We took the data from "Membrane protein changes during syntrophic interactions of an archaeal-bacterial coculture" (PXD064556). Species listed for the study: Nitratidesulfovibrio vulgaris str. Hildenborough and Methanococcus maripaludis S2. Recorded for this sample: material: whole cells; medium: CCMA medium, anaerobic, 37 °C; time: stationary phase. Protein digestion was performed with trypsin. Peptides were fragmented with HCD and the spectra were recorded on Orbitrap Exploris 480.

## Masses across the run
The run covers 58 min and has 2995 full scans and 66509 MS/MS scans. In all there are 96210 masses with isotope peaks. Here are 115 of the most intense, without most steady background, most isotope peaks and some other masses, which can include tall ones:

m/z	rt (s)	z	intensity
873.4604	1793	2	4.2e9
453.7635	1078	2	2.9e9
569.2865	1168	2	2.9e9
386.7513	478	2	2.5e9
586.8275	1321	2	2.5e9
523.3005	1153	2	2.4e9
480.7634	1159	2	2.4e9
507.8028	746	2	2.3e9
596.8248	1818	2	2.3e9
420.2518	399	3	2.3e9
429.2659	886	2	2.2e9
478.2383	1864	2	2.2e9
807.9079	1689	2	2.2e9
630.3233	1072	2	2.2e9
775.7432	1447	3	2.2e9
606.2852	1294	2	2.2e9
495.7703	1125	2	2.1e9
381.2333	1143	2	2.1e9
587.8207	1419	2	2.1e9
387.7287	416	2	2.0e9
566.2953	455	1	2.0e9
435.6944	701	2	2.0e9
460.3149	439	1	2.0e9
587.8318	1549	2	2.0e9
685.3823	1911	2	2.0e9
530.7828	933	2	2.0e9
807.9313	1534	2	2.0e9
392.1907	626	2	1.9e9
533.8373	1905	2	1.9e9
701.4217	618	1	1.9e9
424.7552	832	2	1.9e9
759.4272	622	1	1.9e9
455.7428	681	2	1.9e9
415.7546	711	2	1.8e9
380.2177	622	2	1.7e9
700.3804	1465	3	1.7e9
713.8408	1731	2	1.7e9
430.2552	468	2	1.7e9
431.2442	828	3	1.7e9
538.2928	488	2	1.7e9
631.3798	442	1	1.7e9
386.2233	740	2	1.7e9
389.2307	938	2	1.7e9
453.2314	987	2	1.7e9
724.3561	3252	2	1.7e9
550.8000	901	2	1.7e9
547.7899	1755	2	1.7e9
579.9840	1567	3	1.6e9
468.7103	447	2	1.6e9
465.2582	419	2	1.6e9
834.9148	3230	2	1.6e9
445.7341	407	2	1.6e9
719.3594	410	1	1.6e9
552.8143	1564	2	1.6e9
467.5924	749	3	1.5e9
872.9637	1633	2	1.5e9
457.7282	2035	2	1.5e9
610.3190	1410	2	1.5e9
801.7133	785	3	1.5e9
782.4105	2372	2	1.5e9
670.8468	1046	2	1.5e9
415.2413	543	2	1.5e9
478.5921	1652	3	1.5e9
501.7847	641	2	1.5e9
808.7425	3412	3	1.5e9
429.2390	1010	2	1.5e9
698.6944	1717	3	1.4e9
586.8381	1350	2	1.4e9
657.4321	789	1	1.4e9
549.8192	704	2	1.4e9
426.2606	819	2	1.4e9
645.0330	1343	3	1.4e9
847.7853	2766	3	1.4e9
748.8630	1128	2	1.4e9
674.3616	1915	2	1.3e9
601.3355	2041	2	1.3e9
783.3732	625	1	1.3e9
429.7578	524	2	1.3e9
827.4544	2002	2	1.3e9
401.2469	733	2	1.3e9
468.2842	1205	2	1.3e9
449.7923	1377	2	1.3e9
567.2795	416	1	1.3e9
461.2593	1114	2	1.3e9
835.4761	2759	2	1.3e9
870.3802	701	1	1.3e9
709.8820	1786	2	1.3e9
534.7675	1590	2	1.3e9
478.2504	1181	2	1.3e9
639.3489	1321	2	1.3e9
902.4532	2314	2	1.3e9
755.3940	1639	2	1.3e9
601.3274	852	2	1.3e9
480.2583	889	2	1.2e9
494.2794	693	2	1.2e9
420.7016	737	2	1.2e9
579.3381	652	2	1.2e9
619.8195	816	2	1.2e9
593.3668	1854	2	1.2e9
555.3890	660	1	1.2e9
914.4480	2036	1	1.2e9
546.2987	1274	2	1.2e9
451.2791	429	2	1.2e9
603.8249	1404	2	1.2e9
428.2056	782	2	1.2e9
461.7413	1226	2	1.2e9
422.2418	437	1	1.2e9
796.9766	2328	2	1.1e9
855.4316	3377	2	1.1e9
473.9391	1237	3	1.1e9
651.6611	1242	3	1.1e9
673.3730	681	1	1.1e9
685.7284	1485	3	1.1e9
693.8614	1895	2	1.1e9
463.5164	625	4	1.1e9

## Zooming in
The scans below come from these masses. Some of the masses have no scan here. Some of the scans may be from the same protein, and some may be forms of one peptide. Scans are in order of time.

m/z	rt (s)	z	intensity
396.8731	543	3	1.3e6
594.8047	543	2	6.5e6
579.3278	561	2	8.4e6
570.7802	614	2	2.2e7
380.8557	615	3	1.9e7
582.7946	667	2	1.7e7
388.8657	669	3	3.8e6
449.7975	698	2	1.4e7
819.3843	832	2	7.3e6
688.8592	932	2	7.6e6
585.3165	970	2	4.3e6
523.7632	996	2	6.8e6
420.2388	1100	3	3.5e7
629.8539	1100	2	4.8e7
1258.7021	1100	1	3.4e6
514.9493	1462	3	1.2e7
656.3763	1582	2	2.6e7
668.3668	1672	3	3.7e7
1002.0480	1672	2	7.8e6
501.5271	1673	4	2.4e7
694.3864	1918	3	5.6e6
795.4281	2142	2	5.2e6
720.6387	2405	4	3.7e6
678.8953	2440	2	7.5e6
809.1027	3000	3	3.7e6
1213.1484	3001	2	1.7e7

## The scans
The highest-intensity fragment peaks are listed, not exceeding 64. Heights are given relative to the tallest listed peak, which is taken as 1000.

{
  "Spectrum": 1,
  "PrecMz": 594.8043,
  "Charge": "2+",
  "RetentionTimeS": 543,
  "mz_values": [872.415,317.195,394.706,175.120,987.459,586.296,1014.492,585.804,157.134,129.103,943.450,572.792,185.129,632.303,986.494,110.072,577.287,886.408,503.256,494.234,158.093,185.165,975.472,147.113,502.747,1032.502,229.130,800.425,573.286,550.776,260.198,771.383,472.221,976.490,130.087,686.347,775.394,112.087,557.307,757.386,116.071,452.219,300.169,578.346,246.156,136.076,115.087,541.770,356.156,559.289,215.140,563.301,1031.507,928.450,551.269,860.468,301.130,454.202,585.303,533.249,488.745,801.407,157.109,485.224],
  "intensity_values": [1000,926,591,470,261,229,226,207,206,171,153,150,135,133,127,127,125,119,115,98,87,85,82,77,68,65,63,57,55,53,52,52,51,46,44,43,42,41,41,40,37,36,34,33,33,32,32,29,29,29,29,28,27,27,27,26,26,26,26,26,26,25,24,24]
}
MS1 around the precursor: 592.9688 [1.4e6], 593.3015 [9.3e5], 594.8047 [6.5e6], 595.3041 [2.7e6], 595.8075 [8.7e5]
Best candidate: ALTDREADAAR 99%
What each peak is:
175.120  y_1
246.156  y_2
317.195  y_3
503.256  y_5
632.303  y_6
394.706  y_7^2
452.219  y_8^2
502.747  y_9^2
559.289  y_10^2
185.129  b_2
557.307  b_5
686.347  b_6
757.386  b_7
872.415  b_8
943.450  b_9
1014.492  b_10
157.109  y_1-18
158.093  y_1-17
229.130  y_2-17
300.169  y_3-17
771.383  y_7-17
886.408  y_8-17
987.459  y_9-17
494.234  y_9-17^2
550.776  y_10-17^2
157.134  a_2
986.494  a_10
585.804  prec-18^2
586.296  prec-17^2
215.140  int(LT)
472.221  int(DREA)
112.087  Imm-R-17

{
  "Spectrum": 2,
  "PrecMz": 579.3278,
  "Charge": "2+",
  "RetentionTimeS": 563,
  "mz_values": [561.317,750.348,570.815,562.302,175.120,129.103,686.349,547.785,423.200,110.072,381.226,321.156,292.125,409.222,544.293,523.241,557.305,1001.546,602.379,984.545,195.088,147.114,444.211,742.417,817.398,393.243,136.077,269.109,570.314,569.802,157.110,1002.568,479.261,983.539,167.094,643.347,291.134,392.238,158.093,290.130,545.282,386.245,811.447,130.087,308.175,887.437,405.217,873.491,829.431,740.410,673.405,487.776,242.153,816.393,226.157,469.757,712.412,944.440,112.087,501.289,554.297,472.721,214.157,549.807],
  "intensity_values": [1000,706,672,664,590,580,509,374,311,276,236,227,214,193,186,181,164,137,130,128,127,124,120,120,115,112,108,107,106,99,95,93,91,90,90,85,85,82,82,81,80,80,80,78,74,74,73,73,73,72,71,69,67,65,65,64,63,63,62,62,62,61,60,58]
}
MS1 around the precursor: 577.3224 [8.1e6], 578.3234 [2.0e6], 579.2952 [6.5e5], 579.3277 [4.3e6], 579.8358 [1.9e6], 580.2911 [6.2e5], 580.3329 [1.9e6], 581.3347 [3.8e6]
Best candidate: RQAEAALATAR 99%
What each peak is:
175.120  y_1
673.405  y_7
873.491  y_9
1001.546  y_10
740.410  b_7
811.447  b_8
983.539  b_10
157.110  y_1-18
158.093  y_1-17
712.412  a_7
570.314  prec-18^2
570.815  prec-17^2
112.087  Imm-R-17

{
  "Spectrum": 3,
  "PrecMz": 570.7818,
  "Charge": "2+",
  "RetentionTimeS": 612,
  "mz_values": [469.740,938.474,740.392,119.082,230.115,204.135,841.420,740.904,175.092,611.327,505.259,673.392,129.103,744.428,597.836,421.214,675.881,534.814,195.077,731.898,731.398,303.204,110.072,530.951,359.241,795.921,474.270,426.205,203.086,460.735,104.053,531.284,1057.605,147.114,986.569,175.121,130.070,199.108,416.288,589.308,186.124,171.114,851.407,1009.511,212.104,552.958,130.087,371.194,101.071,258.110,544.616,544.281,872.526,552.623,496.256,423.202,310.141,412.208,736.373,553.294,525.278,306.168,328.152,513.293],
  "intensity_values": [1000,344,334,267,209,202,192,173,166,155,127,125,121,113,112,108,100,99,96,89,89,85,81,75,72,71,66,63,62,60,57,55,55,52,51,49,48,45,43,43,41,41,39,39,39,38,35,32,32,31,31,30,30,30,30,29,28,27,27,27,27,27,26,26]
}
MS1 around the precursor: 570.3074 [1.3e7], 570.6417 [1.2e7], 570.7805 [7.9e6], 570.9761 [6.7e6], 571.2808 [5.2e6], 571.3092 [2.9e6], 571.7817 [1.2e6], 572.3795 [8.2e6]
Best candidate: MAPTEHDALR 99%
What each peak is:
175.121  y_1
359.241  y_3
474.270  y_4
611.327  y_5
306.168  y_5^2
841.420  y_7
421.214  y_7^2
938.474  y_8
469.740  y_8^2
1009.511  y_9
505.259  y_9^2
203.086  b_2
412.208  y_7-18^2
460.735  y_8-18^2
496.256  y_9-18^2
175.092  a_2
171.114  int(PT-28)
199.108  int(PT)
310.141  int(PTE-18)
328.152  int(PTE)
104.053  Imm-M
110.072  Imm-H

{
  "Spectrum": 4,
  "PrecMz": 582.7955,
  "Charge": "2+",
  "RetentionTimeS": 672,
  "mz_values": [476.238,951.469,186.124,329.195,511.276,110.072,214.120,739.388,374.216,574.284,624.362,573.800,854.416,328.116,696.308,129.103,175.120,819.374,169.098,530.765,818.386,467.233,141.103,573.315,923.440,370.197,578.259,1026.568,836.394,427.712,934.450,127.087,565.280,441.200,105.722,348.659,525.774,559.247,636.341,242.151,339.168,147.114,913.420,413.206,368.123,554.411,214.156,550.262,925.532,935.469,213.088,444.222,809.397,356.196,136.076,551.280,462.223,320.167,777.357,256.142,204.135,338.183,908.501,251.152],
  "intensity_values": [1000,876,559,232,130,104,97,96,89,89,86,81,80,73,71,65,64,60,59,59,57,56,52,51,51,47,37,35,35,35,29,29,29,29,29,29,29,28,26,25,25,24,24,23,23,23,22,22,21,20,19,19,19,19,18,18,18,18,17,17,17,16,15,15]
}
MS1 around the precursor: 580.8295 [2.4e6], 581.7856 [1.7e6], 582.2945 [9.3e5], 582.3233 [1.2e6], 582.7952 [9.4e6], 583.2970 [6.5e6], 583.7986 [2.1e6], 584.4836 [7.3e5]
Best candidate: NVPDDLHGAAR 98%
What each peak is:
175.120  y_1
374.216  y_4
511.276  y_5
256.142  y_5^2
624.362  y_6
739.388  y_7
370.197  y_7^2
854.416  y_8
427.712  y_8^2
951.469  y_9
476.238  y_9^2
525.774  y_10^2
214.120  b_2
934.450  y_9-17
467.233  y_9-18^2
186.124  a_2
574.284  prec-17^2
213.088  int(PD)
251.152  int(LH)
328.116  int(PDD)
441.200  int(PDDL)
578.259  int(PDDLH)
110.072  Imm-H

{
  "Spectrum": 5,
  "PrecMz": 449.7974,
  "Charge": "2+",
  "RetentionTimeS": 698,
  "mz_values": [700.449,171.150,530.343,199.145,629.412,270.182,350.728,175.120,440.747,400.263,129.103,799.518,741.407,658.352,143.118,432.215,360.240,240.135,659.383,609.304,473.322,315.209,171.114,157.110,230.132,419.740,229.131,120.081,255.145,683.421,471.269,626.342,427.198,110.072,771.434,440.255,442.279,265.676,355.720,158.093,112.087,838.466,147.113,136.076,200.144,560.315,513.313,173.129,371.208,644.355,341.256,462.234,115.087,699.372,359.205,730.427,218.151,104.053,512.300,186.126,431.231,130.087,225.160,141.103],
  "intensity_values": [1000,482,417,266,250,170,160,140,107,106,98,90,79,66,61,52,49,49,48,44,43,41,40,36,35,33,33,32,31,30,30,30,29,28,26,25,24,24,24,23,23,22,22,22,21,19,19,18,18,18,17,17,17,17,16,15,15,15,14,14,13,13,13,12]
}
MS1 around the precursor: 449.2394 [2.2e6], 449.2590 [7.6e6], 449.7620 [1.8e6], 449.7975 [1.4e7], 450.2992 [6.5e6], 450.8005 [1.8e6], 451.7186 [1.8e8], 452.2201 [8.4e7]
Best candidate: VVAVGLGKR 99%
What each peak is:
175.120  y_1
360.240  y_3
473.322  y_4
530.343  y_5
265.676  y_5^2
629.412  y_6
315.209  y_6^2
700.449  y_7
350.728  y_7^2
799.518  y_8
400.263  y_8^2
199.145  b_2
270.182  b_3
157.110  y_1-18
158.093  y_1-17
513.313  y_5-17
683.421  y_7-17
171.150  a_2
143.118  int(VA-28)
171.114  int(VA)
186.126  int(GK)
112.087  Imm-R-17

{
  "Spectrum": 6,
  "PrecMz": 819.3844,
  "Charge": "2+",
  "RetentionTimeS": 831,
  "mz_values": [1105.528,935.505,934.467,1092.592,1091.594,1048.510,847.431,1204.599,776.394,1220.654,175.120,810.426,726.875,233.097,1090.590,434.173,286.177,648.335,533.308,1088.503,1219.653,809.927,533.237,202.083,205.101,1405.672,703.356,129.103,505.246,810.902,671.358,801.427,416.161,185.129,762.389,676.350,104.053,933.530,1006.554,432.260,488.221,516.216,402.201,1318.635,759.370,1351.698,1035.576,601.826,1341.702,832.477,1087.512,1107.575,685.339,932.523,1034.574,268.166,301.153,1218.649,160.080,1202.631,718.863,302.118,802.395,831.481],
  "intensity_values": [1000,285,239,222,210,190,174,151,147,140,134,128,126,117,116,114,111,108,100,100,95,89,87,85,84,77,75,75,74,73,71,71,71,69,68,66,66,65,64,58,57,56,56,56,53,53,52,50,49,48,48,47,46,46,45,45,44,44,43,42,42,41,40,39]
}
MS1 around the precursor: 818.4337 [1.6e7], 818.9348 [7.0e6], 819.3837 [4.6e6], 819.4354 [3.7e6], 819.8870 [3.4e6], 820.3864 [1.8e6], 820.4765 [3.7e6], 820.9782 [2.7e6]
Best candidate: MTSNVGNSAQDTSGLR 99%
What each peak is:
175.120  y_1
432.260  y_4
533.308  y_5
648.335  y_6
776.394  y_7
847.431  y_8
934.467  y_9
1048.510  y_10
1105.528  y_11
1204.599  y_12
1318.635  y_13
1405.672  y_14
233.097  b_2
434.173  b_4
533.237  b_5
759.370  y_7-17
1087.512  y_11-18
1088.503  y_11-17
302.118  b_3-18
416.161  b_4-18
516.216  b_5-17
205.101  a_2
505.246  a_5
202.083  int(SN)
301.153  int(SNV)
402.201  int(TSNV)
104.053  Imm-M
Further peaks fit a co-eluting peptide: IATMQGTTSEVNVKR/2 at m/z 817.93, with b_2 185.129, b_3 286.177, y_8 932.523, y_10 1090.590, y_11 1218.649

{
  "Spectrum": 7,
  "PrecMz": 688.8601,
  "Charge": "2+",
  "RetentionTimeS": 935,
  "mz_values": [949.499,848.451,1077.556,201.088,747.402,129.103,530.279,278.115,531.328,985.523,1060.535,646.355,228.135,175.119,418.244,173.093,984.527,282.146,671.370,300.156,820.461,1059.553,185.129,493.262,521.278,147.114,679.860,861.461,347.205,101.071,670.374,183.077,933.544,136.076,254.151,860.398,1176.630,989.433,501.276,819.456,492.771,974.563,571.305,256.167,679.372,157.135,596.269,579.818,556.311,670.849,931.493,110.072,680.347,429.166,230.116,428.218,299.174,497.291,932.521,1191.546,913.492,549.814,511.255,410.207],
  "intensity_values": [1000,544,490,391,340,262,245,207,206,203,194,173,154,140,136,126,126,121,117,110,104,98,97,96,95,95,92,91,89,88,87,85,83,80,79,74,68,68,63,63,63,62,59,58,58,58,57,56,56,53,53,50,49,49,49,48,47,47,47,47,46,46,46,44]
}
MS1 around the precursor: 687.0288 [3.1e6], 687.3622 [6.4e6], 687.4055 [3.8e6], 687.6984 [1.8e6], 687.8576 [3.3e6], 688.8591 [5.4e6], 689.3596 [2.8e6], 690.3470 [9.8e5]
Best candidate: EAVQTTTDLATAR 99%
What each peak is:
175.119  y_1
347.205  y_3
418.244  y_4
531.328  y_5
646.355  y_6
747.402  y_7
848.451  y_8
949.499  y_9
1077.556  y_10
1176.630  y_11
201.088  b_2
300.156  b_3
428.218  b_4
931.493  y_9-18
1059.553  y_10-18
1060.535  y_10-17
530.279  y_10-18^2
579.818  y_11-18^2
183.077  b_2-18
282.146  b_3-18
410.207  b_4-18
511.255  b_5-18
173.093  a_2
680.347  prec-17^2
157.135  int(LA-28)
185.129  int(LA)
228.135  int(VQ)
230.116  int(QT)
299.174  int(AVQ)
101.071  Imm-Q

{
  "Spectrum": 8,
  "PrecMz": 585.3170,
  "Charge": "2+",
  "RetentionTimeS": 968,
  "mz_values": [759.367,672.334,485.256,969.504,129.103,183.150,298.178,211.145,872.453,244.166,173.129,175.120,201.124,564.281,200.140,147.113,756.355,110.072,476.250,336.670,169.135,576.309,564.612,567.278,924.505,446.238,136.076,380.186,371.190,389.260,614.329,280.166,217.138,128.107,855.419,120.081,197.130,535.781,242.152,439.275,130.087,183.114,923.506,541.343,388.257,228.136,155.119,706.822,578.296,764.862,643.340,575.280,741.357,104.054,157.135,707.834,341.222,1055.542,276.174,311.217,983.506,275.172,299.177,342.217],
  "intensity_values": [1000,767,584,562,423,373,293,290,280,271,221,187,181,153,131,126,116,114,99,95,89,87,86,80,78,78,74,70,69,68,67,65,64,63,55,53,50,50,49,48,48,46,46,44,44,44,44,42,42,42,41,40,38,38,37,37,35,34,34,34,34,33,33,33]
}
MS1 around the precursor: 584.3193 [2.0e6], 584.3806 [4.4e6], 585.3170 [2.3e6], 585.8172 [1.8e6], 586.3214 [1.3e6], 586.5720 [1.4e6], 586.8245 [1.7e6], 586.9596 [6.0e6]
Best candidate: VTPLSPEAAER 99%
What each peak is:
175.120  y_1
446.238  y_4
575.280  y_5
672.334  y_6
336.670  y_6^2
759.367  y_7
380.186  y_7^2
872.453  y_8
969.504  y_9
485.256  y_9^2
535.781  y_10^2
201.124  b_2
298.178  b_3
741.357  y_7-18
855.419  y_8-17
476.250  y_9-18^2
183.114  b_2-18
280.166  b_3-18
173.129  a_2
576.309  prec-18^2
183.150  int(PL-28)
211.145  int(PL)

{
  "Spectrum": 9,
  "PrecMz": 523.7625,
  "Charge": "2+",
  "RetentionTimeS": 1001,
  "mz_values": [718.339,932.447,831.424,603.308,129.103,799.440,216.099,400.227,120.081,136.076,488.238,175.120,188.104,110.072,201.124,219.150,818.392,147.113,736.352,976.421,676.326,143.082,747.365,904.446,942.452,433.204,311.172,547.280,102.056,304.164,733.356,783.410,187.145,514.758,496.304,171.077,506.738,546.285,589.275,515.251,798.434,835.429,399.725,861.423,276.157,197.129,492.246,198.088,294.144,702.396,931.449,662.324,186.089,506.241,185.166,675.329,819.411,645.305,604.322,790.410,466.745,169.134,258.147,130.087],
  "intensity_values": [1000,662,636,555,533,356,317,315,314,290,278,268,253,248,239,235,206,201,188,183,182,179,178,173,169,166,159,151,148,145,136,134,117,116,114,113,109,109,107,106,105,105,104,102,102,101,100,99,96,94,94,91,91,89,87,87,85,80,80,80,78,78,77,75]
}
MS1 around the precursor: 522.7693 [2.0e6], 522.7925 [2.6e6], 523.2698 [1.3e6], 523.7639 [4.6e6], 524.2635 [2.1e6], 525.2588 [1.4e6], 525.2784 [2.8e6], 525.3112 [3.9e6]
Best candidate: NTLDGIEER 99%
What each peak is:
175.120  y_1
304.164  y_2
433.204  y_3
546.285  y_4
603.308  y_5
718.339  y_6
831.424  y_7
466.745  y_8^2
216.099  b_2
198.088  b_2-18
311.172  b_3-18
188.104  a_2
514.758  prec-18^2
515.251  prec-17^2
102.056  Imm-E

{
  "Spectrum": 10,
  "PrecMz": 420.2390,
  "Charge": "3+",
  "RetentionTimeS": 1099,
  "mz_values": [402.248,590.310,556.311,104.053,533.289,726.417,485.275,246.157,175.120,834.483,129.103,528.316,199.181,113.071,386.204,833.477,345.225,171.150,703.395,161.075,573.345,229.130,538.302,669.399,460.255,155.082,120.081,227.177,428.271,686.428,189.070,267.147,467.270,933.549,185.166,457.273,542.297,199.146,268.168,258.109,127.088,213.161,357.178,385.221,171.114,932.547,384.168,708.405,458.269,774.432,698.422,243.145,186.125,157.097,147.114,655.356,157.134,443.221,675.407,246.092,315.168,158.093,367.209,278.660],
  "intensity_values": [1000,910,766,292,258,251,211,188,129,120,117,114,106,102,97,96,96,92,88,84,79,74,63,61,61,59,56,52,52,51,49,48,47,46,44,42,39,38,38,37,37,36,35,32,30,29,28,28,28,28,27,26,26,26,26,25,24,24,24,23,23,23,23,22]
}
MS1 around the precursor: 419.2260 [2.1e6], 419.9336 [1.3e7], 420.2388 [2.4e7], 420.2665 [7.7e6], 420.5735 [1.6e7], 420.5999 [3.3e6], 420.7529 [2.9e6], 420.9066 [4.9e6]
Best candidate: KGEAVALGMGVAR 99%
What each peak is:
175.120  y_1
246.157  y_2
345.225  y_3
402.248  y_4
533.289  y_5
267.147  y_5^2
590.310  y_6
703.395  y_7
774.432  y_8
186.125  b_2
315.168  b_3
386.204  b_4
485.275  b_5
556.311  b_6
278.660  b_6^2
669.399  b_7
726.417  b_8
158.093  y_1-17
229.130  y_2-17
385.221  y_4-17
538.302  b_6-18
708.405  b_8-18
528.316  a_6
698.422  a_8
129.103  int(GV-28)
157.097  int(GV)
161.075  int(GM-28)
171.114  int(AV)
189.070  int(GM)
246.092  int(GMG)
258.109  int(GEA)
357.178  int(GEAV)
104.053  Imm-M

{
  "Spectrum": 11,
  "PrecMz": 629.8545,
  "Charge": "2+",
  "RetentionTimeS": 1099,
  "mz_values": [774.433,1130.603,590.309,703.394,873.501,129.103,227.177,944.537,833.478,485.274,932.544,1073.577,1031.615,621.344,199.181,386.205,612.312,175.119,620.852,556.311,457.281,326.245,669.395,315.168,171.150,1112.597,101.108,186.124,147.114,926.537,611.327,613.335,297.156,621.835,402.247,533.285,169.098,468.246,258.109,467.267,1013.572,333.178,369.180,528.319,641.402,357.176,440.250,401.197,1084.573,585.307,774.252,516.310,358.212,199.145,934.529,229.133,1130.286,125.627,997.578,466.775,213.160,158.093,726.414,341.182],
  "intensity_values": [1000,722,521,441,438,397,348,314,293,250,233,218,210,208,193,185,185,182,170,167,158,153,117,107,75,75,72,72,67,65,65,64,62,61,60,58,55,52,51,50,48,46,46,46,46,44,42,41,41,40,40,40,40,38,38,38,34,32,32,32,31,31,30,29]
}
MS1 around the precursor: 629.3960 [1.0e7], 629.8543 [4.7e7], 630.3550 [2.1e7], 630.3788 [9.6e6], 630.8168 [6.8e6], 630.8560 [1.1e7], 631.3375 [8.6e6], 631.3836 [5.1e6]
The same neutral mass as scan 10, at another charge and at about the same time. Recurring here: scan 10's b_7, b_8, y_1, y_4, y_5, y_6, y_7 and y_8.
Best candidate: KGEAVALGMGVAR 99%
What each peak is:
175.119  y_1
402.247  y_4
533.285  y_5
590.309  y_6
703.394  y_7
774.433  y_8
873.501  y_9
944.537  y_10
1073.577  y_11
1130.603  y_12
186.124  b_2
315.168  b_3
386.205  b_4
485.274  b_5
556.311  b_6
669.395  b_7
726.414  b_8
158.093  y_1-17
229.133  y_2-17
1112.597  y_12-18
169.098  b_2-17
297.156  b_3-18
369.180  b_4-17
467.267  b_5-18
468.246  b_5-17
101.108  a_1
358.212  a_4
457.281  a_5
528.319  a_6
641.402  a_7
620.852  prec-18^2
621.344  prec-17^2
258.109  int(GEA)
357.176  int(GEAV)
Further peaks fit a co-eluting peptide: ILVVGTATDIKK/2 at m/z 629.40, with y_1 147.114, b_2 227.177, b_3 326.245, y_8 833.478, y_9 932.544, y_10 1031.615

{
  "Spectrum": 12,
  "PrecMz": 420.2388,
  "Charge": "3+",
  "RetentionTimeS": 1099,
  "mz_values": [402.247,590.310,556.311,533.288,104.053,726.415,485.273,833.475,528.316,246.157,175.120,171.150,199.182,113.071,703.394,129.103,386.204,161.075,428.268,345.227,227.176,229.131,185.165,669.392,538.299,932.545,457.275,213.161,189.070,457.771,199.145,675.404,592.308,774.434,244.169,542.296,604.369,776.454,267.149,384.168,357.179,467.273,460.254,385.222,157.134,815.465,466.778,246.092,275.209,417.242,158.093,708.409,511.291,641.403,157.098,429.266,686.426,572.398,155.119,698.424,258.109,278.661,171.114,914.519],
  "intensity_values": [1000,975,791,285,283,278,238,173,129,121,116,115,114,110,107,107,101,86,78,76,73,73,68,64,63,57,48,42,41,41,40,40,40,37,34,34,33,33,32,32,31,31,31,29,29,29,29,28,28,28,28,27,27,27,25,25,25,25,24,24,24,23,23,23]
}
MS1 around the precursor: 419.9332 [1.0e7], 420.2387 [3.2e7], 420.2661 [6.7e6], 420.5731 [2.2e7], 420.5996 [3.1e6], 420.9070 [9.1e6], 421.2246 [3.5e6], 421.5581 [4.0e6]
Same neutral mass as scan 11, in a different charge state and at about the same time. Recurring here: that scan's b_7, b_8, y_1, y_4, y_5, y_6, y_7 and y_8.
Best candidate: KGEAVALGMGVAR 99%
What each peak is:
175.120  y_1
246.157  y_2
345.227  y_3
402.247  y_4
533.288  y_5
267.149  y_5^2
590.310  y_6
703.394  y_7
774.434  y_8
386.204  b_4
485.273  b_5
556.311  b_6
278.661  b_6^2
669.392  b_7
726.415  b_8
158.093  y_1-17
229.131  y_2-17
385.222  y_4-17
538.299  b_6-18
708.409  b_8-18
457.275  a_5
528.316  a_6
641.403  a_7
698.424  a_8
129.103  int(GV-28)
157.098  int(GV)
161.075  int(GM-28)
171.114  int(AV)
189.070  int(GM)
246.092  int(GMG)
258.109  int(GEA)
357.179  int(GEAV)
104.053  Imm-M
Further peaks fit a co-eluting peptide: ILVVGTATDIKK/3 at m/z 419.93, with b_2 227.176, y_2 275.209, y_5 604.369, y_6 675.404, y_7 776.454, y_8 833.475, y_9 932.545

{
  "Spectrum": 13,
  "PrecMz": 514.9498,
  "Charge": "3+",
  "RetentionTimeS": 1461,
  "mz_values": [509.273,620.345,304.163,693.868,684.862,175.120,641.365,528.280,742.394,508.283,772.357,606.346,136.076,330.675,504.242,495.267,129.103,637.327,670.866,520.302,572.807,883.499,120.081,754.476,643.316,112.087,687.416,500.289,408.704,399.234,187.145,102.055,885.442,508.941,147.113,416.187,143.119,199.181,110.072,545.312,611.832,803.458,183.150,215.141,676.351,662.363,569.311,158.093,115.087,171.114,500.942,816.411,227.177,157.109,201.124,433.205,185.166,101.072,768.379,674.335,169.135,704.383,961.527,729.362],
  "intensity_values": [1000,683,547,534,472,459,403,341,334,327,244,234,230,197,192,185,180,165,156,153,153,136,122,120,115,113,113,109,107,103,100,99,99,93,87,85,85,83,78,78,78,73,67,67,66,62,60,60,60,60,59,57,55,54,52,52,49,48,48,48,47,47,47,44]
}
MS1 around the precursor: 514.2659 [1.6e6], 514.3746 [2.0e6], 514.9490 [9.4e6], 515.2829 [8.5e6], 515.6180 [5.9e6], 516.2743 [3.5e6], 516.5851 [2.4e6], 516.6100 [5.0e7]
Best candidate: RLEELLERAEER 99%
What each peak is:
175.120  y_1
304.163  y_2
433.205  y_3
504.242  y_4
330.675  y_5^2
508.283  y_8^2
572.807  y_9^2
637.327  y_10^2
693.868  y_11^2
399.234  b_3
528.280  b_4
641.365  b_5
883.499  b_7
520.302  b_8^2
620.345  b_10^2
684.862  b_11^2
157.109  y_1-18
158.093  y_1-17
643.316  y_5-17
772.357  y_6-17
885.442  y_7-17
611.832  b_10-17^2
676.351  b_11-17^2
508.941  prec-18^3
509.273  prec-17^3
199.181  int(LL-28)
227.177  int(LL)
102.055  Imm-E
112.087  Imm-R-17

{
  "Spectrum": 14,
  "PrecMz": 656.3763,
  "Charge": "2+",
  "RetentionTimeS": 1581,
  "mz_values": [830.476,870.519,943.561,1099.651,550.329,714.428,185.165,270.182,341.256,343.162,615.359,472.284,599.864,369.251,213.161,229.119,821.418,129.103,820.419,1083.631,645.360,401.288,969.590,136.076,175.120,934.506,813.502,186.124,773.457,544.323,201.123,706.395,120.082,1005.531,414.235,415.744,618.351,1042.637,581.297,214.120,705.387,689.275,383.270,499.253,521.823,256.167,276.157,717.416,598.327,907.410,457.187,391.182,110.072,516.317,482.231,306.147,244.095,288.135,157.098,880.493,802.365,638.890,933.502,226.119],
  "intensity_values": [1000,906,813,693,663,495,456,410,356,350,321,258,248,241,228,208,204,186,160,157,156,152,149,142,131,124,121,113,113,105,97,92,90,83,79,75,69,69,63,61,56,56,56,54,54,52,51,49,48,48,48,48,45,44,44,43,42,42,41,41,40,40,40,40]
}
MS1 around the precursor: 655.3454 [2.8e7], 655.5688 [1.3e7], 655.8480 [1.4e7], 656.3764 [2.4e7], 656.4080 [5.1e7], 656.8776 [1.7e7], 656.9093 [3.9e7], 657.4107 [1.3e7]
Best candidate: VENVGVVAAQLGR 99%
What each peak is:
175.120  y_1
544.323  y_5
615.359  y_6
714.428  y_7
813.502  y_8
870.519  y_9
969.590  y_10
1083.631  y_11
229.119  b_2
343.162  b_3
499.253  b_5
598.327  b_6
482.231  b_5-17
581.297  b_6-17
201.123  a_2
256.167  int(VGV)
Further peaks fit a co-eluting peptide: LVGVIGKEDLLR/2 at m/z 656.41, with b_2 213.161, b_3 270.182, b_4 369.251, y_3 401.288, y_4 516.317, y_5 645.360, y_6 773.457, y_7 830.476, y_8 943.561, y_9 1042.637, y_10 1099.651

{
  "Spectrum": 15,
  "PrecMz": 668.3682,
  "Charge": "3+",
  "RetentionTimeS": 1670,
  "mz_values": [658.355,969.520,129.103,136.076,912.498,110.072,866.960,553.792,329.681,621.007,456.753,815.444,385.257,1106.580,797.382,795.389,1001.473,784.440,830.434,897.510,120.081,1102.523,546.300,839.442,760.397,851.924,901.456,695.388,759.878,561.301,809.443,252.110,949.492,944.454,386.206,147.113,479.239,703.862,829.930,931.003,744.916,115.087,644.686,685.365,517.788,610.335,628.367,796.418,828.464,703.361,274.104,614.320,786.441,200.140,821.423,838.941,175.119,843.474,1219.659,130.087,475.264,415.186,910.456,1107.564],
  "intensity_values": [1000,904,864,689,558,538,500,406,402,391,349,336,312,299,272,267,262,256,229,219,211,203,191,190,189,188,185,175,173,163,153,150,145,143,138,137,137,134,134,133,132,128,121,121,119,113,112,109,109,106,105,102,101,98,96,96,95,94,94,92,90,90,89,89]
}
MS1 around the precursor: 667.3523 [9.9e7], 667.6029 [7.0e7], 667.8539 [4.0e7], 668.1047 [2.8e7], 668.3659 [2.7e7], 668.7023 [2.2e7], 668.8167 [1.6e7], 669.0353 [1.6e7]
Best candidate: AAKDEVAVLHGPPAFDIPR 99%
What each peak is:
175.119  y_1
385.257  y_3
815.444  y_7
912.498  y_8
456.753  y_8^2
969.520  y_9
1106.580  y_10
553.792  y_10^2
1219.659  y_11
610.335  y_11^2
695.388  y_13^2
744.916  y_14^2
809.443  y_15^2
866.960  y_16^2
931.003  y_17^2
621.007  y_17^3
644.686  y_18^3
386.206  b_4
614.320  b_6
897.510  b_9
517.788  b_10^2
546.300  b_11^2
115.087  a_2
200.140  int(AK)
415.186  int(DEVA)
110.072  Imm-H
120.081  Imm-F
Further peaks fit a co-eluting peptide: FSTGFESYVGSR/2 at m/z 668.81, with y_7 797.382, y_8 944.454, y_9 1001.473, y_10 1102.523

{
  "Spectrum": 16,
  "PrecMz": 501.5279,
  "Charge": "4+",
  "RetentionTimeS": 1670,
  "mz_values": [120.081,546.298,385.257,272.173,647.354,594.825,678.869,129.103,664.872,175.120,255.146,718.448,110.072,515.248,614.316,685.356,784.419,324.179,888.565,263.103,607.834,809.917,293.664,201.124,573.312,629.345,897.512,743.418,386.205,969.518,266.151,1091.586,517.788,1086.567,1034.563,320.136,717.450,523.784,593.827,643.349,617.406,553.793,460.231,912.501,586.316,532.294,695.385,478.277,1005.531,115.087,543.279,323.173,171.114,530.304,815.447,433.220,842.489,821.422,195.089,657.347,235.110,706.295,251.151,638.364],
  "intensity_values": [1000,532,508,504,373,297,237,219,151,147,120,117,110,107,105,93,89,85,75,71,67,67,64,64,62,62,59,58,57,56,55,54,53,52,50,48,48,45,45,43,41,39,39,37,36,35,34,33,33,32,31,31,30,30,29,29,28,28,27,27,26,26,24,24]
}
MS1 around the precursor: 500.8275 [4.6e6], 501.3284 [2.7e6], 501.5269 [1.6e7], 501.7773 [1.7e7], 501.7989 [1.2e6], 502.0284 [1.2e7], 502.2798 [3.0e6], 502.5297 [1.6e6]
Same neutral mass as scan 15, in a different charge state and at about the same time. Shared peaks include that scan's b_11^2, y_1, y_3, y_7, y_8, y_9, y_10^2 and y_13^2.
Best candidate: AAKDEVAVLHGPPAFDIPR 99%
What each peak is:
175.120  y_1
272.173  y_2
385.257  y_3
647.354  y_5
324.179  y_5^2
815.447  y_7
912.501  y_8
969.518  y_9
553.793  y_10^2
695.385  y_13^2
386.205  b_4
515.248  b_5
614.316  b_6
685.356  b_7
784.419  b_8
897.512  b_9
1034.563  b_10
517.788  b_10^2
1091.586  b_11
546.298  b_11^2
594.825  b_12^2
643.349  b_13^2
678.869  b_14^2
809.917  b_16^2
255.146  y_2-17
629.345  y_5-18
586.316  b_12-17^2
115.087  a_2
171.114  int(VA)
195.089  int(HG)
235.110  int(FD-28)
251.151  int(LH)
263.103  int(FD)
266.151  int(PPA)
323.173  int(GPPA)
110.072  Imm-H
120.081  Imm-F

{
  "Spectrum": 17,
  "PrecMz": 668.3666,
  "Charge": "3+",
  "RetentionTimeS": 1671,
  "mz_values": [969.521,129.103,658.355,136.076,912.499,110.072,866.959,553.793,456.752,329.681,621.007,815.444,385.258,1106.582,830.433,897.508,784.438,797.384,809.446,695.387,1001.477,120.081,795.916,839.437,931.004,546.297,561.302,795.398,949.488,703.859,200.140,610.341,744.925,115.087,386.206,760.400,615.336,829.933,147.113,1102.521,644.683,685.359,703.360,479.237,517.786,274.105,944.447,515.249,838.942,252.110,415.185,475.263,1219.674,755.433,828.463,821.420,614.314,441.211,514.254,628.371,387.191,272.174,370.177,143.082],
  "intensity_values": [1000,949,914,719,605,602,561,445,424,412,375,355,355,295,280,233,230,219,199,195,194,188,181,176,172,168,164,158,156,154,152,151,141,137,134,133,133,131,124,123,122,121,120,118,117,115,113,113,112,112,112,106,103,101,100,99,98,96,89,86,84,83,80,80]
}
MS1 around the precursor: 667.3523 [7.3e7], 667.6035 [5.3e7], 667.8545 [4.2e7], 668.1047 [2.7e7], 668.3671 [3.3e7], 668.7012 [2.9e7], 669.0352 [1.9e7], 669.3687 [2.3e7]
The same neutral mass as scan 16, in a different charge state and at about the same time. Recurring here: that scan's b_11^2, y_2, y_3, y_7, y_8, y_9, y_10^2 and y_13^2.
Best candidate: AAKDEVAVLHGPPAFDIPR 99%
What each peak is:
272.174  y_2
385.258  y_3
815.444  y_7
912.499  y_8
456.752  y_8^2
969.521  y_9
1106.582  y_10
553.793  y_10^2
1219.674  y_11
610.341  y_11^2
695.387  y_13^2
744.925  y_14^2
809.446  y_15^2
866.959  y_16^2
931.004  y_17^2
621.007  y_17^3
644.683  y_18^3
143.082  b_2
386.206  b_4
515.249  b_5
614.314  b_6
685.359  b_7
897.508  b_9
517.786  b_10^2
546.297  b_11^2
115.087  a_2
200.140  int(AK)
415.185  int(DEVA)
110.072  Imm-H
120.081  Imm-F
Further peaks fit a co-eluting peptide: FSTGFESYVGSR/2 at m/z 668.81, with y_7 797.384, y_8 944.447, y_9 1001.477, y_10 1102.521

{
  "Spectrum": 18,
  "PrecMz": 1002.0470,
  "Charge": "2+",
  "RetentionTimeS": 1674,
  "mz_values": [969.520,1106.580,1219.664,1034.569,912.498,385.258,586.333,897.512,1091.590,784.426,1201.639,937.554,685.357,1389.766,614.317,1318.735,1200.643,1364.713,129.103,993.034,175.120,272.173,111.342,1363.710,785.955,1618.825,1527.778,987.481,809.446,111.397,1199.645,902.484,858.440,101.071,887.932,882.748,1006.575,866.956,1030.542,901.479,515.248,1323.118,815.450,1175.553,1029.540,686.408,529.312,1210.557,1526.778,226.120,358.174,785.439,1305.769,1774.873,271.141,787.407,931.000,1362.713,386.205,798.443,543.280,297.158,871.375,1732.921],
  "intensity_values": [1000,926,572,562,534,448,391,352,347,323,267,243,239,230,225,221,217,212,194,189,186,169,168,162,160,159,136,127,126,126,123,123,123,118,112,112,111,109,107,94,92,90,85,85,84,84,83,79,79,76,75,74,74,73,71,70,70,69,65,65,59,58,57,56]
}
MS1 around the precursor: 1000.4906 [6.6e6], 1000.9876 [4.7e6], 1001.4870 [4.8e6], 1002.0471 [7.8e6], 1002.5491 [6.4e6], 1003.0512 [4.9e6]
Same neutral mass as scan 17, in a different charge state and at about the same time. Shared peaks include that scan's y_7, y_8, y_9, y_10, y_11, y_15^2, y_16^2 and y_17^2.
Best candidate: AAKDEVAVLHGPPAFDIPR 99%
What each peak is:
175.120  y_1
272.173  y_2
385.258  y_3
815.450  y_7
912.498  y_8
969.520  y_9
1106.580  y_10
1219.664  y_11
1318.735  y_12
1389.766  y_13
809.446  y_15^2
1732.921  y_16
866.956  y_16^2
931.000  y_17^2
386.205  b_4
515.248  b_5
614.317  b_6
685.357  b_7
784.426  b_8
897.512  b_9
1034.569  b_10
1091.590  b_11
1618.825  b_16
858.440  y_16-17^2
1006.575  a_10
993.034  prec-18^2

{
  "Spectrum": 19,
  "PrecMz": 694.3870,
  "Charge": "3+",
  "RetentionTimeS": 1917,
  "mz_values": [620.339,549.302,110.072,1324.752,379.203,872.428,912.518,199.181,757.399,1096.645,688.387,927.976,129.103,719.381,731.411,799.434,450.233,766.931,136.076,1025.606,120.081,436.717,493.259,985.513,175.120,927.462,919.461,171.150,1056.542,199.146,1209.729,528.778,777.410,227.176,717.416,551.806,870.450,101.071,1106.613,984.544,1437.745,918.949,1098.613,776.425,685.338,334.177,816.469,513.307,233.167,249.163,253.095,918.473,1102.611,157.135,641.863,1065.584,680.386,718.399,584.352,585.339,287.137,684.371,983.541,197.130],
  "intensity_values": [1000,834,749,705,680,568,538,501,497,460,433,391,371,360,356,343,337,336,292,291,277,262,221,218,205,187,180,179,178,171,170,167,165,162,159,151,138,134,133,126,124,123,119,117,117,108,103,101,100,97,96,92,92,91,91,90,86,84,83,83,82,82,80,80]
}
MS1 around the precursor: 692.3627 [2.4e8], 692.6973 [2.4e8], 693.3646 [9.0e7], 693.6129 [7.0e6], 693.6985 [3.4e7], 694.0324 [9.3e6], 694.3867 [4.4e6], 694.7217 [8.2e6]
Best candidate: LLTAREDLLALDHAVSTSR 99%
What each peak is:
175.120  y_1
450.233  y_4
549.302  y_5
620.339  y_6
757.399  y_7
379.203  y_7^2
872.428  y_8
436.717  y_8^2
985.513  y_9
493.259  y_9^2
1056.542  y_10
528.778  y_10^2
641.863  y_12^2
227.176  b_2
799.434  b_7
912.518  b_8
1025.606  b_9
513.307  b_9^2
1096.645  b_10
1209.729  b_11
1324.752  b_12
731.411  b_13^2
766.931  b_14^2
816.469  b_15^2
199.181  a_2
688.387  prec-18^3
253.095  int(DH)
110.072  Imm-H

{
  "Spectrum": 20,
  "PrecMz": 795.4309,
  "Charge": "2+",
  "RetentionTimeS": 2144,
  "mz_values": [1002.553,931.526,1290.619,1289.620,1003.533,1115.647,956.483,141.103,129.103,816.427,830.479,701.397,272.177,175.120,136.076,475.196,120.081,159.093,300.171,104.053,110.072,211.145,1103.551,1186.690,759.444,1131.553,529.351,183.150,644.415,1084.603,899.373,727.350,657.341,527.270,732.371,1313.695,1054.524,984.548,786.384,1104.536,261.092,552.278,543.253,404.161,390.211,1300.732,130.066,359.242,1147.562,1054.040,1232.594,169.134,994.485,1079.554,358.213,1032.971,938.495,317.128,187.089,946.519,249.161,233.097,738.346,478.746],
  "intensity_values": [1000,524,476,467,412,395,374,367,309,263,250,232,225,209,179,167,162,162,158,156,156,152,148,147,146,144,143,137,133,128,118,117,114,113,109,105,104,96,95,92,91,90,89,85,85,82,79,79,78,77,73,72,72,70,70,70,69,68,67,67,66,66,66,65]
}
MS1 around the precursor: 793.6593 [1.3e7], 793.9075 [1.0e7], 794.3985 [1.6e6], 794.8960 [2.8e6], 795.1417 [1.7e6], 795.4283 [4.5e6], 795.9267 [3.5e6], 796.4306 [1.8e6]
Best candidate: ASMNALATADTLAALR 90%
What each peak is:
175.120  y_1
359.242  y_3
644.415  y_6
759.444  y_7
830.479  y_8
931.526  y_9
1002.553  y_10
1115.647  y_11
1186.690  y_12
1300.732  y_13
404.161  b_4
475.196  b_5
984.548  y_10-18
317.128  int(MNA)
104.053  Imm-M
Further peaks fit a co-eluting peptide: IWGTEWDGDAVLAR/2 at m/z 794.89, with b_2 300.171, y_5 529.351, y_7 701.397, y_8 816.427, y_10 1131.553, y_11 1232.594, y_12 1289.620

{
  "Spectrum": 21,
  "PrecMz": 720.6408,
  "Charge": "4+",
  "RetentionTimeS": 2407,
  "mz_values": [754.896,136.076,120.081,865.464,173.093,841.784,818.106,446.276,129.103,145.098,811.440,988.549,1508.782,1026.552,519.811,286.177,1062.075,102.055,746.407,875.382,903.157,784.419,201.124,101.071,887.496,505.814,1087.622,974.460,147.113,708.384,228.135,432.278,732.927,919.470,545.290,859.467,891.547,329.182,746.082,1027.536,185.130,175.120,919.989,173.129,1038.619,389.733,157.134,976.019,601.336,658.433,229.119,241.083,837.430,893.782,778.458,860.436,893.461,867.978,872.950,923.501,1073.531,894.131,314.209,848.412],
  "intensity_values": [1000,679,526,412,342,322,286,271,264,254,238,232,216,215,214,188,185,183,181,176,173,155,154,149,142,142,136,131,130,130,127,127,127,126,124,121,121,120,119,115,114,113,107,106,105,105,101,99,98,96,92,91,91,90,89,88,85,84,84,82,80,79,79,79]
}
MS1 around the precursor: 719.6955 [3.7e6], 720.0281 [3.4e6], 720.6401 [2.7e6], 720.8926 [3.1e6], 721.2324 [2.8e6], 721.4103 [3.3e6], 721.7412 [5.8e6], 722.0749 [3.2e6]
Best candidate: TALAATDLATLEEDIATLRAEREHLR 90%
What each peak is:
175.120  y_1
732.927  y_12^2
976.019  y_16^2
1026.552  y_17^2
1062.075  y_18^2
708.384  y_18^3
746.082  y_19^3
784.419  y_20^3
818.106  y_21^3
841.784  y_22^3
865.464  y_23^3
903.157  y_24^3
173.093  b_2
286.177  b_3
893.461  y_7-17
145.098  a_2
102.055  Imm-E
Further peaks fit a co-eluting peptide: M[Oxidation]LVDDLGDVVVTNDGVTILR/3 at m/z 720.72, with y_6 658.433, b_8 875.382, y_8 887.496, b_9 974.460, y_9 988.549, b_10 1073.531, y_10 1087.622

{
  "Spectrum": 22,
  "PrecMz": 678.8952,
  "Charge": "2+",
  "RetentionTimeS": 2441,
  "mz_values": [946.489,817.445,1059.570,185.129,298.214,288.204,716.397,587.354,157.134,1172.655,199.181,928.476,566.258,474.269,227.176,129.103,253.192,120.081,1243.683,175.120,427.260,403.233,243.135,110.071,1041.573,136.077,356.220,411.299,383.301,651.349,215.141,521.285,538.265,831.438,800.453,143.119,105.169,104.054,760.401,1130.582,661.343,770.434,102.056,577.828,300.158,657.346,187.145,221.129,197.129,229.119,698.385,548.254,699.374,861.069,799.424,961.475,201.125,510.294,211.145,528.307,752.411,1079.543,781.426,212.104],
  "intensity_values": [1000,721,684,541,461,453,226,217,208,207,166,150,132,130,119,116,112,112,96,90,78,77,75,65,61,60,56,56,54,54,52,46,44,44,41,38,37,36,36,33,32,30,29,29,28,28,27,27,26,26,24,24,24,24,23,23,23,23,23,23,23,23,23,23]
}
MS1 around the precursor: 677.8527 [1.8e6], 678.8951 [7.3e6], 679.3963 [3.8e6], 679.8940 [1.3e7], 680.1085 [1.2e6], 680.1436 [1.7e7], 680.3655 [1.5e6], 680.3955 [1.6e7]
Best candidate: LALLETELADLR 99%
What each peak is:
175.120  y_1
288.204  y_2
403.233  y_3
474.269  y_4
587.354  y_5
716.397  y_6
817.445  y_7
946.489  y_8
1059.570  y_9
1172.655  y_10
185.129  b_2
298.214  b_3
411.299  b_4
770.434  b_7
698.385  y_6-18
699.374  y_6-17
928.476  y_8-18
521.285  y_9-18^2
577.828  y_10-18^2
157.134  a_2
383.301  a_4
199.181  int(LL-28)
201.125  int(DL-28)
215.141  int(LE-28)
227.176  int(LL)
229.119  int(DL)
243.135  int(LE)
300.158  int(LAD)
356.220  int(LLE)
427.260  int(ALLE)
102.056  Imm-E

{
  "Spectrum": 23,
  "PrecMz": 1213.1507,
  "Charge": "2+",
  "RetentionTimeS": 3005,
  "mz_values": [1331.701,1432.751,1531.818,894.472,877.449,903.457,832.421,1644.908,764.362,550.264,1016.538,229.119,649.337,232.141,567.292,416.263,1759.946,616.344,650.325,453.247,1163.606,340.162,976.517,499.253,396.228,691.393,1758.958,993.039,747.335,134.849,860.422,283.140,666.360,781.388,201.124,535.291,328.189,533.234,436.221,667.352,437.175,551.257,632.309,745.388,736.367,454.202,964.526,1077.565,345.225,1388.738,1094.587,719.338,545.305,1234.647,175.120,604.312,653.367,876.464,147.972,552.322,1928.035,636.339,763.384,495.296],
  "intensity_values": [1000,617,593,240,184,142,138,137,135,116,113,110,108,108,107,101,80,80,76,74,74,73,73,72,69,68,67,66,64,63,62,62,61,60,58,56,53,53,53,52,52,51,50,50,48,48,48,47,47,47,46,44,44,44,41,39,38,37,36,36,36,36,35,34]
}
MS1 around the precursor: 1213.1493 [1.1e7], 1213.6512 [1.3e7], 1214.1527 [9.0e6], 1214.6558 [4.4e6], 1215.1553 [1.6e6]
Best candidate: DLVNGPANIVTPAFLASEAEALGR 99%
What each peak is:
175.120  y_1
232.141  y_2
345.225  y_3
416.263  y_4
545.305  y_5
616.344  y_6
745.388  y_7
832.421  y_8
903.457  y_9
1016.538  y_10
1163.606  y_11
1234.647  y_12
1331.701  y_13
666.360  y_13^2
1432.751  y_14
1531.818  y_15
1644.908  y_16
1758.958  y_17
229.119  b_2
328.189  b_3
499.253  b_5
781.388  b_8
894.472  b_9
1094.587  b_11
649.337  b_7-18
763.384  b_8-18
764.362  b_8-17
876.464  b_9-18
877.449  b_9-17
976.517  b_10-17
1077.565  b_11-17
201.124  a_2
283.140  int(PAN)
340.162  int(NGPA)
396.228  int(PANI)
495.296  int(PANIV)
1759.946  y_17+i

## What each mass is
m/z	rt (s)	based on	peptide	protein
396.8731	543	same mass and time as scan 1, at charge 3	ALTDREADAAR	YhaN AAA domain-containing protein (Q72FZ4)
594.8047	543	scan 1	ALTDREADAAR	YhaN AAA domain-containing protein (Q72FZ4)
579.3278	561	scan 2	RQAEAALATAR	YhaN AAA domain-containing protein (Q72FZ4)
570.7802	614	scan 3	MAPTEHDALR	pepA
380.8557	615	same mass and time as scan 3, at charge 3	MAPTEHDALR	pepA
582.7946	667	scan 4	NVPDDLHGAAR	pepA
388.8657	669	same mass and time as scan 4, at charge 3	NVPDDLHGAAR	pepA
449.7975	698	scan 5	VVAVGLGKR	pepA
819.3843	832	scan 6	MTSNVGNSAQDTSGLR	YhaN AAA domain-containing protein (Q72FZ4)
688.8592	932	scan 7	EAVQTTTDLATAR	YhaN AAA domain-containing protein (Q72FZ4)
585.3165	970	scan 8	VTPLSPEAAER	YhaN AAA domain-containing protein (Q72FZ4)
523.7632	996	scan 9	NTLDGIEER	YhaN AAA domain-containing protein (Q72FZ4)
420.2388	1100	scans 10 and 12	KGEAVALGMGVAR	pepA
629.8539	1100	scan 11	KGEAVALGMGVAR	pepA
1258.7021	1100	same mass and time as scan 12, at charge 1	KGEAVALGMGVAR	pepA
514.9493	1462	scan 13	RLEELLERAEER	YhaN AAA domain-containing protein (Q72FZ4)
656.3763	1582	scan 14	VENVGVVAAQLGR	pepA
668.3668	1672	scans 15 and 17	AAKDEVAVLHGPPAFDIPR	pepA
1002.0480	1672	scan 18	AAKDEVAVLHGPPAFDIPR	pepA
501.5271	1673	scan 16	AAKDEVAVLHGPPAFDIPR	pepA
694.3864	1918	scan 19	LLTAREDLLALDHAVSTSR	YhaN AAA domain-containing protein (Q72FZ4)
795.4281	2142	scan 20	ASMNALATADTLAALR	YhaN AAA domain-containing protein (Q72FZ4)
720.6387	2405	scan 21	TALAATDLATLEEDIATLRAEREHLR	YhaN AAA domain-containing protein (Q72FZ4)
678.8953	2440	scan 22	LALLETELADLR	YhaN AAA domain-containing protein (Q72FZ4)
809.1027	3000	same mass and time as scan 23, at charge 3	DLVNGPANIVTPAFLASEAEALGR	pepA
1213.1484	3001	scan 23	DLVNGPANIVTPAFLASEAEALGR	pepA

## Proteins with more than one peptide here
- Scans 1, 2, 6, 7, 8, 9, 13, 19, 20, 21 and 22: 11 peptides of YhaN AAA domain-containing protein (DVU_0069, Q72FZ4, Nitratidesulfovibrio vulgaris). These scans cover residues 219-230, 280-291, 435-445, 536-554, 563-575, 634-649, 690-698, 914-924, 979-989, 1229-1254 and 1269-1284 of its 1467 residues.
- Scans 3, 4, 5, 10, 11, 12, 14, 15, 16, 17, 18 and 23: 7 peptides of Probable cytosol aminopeptidase (pepA, Q72F03, Nitratidesulfovibrio vulgaris). These scans cover residues 53-80, 104-126 and 168-215 of its 507 residues.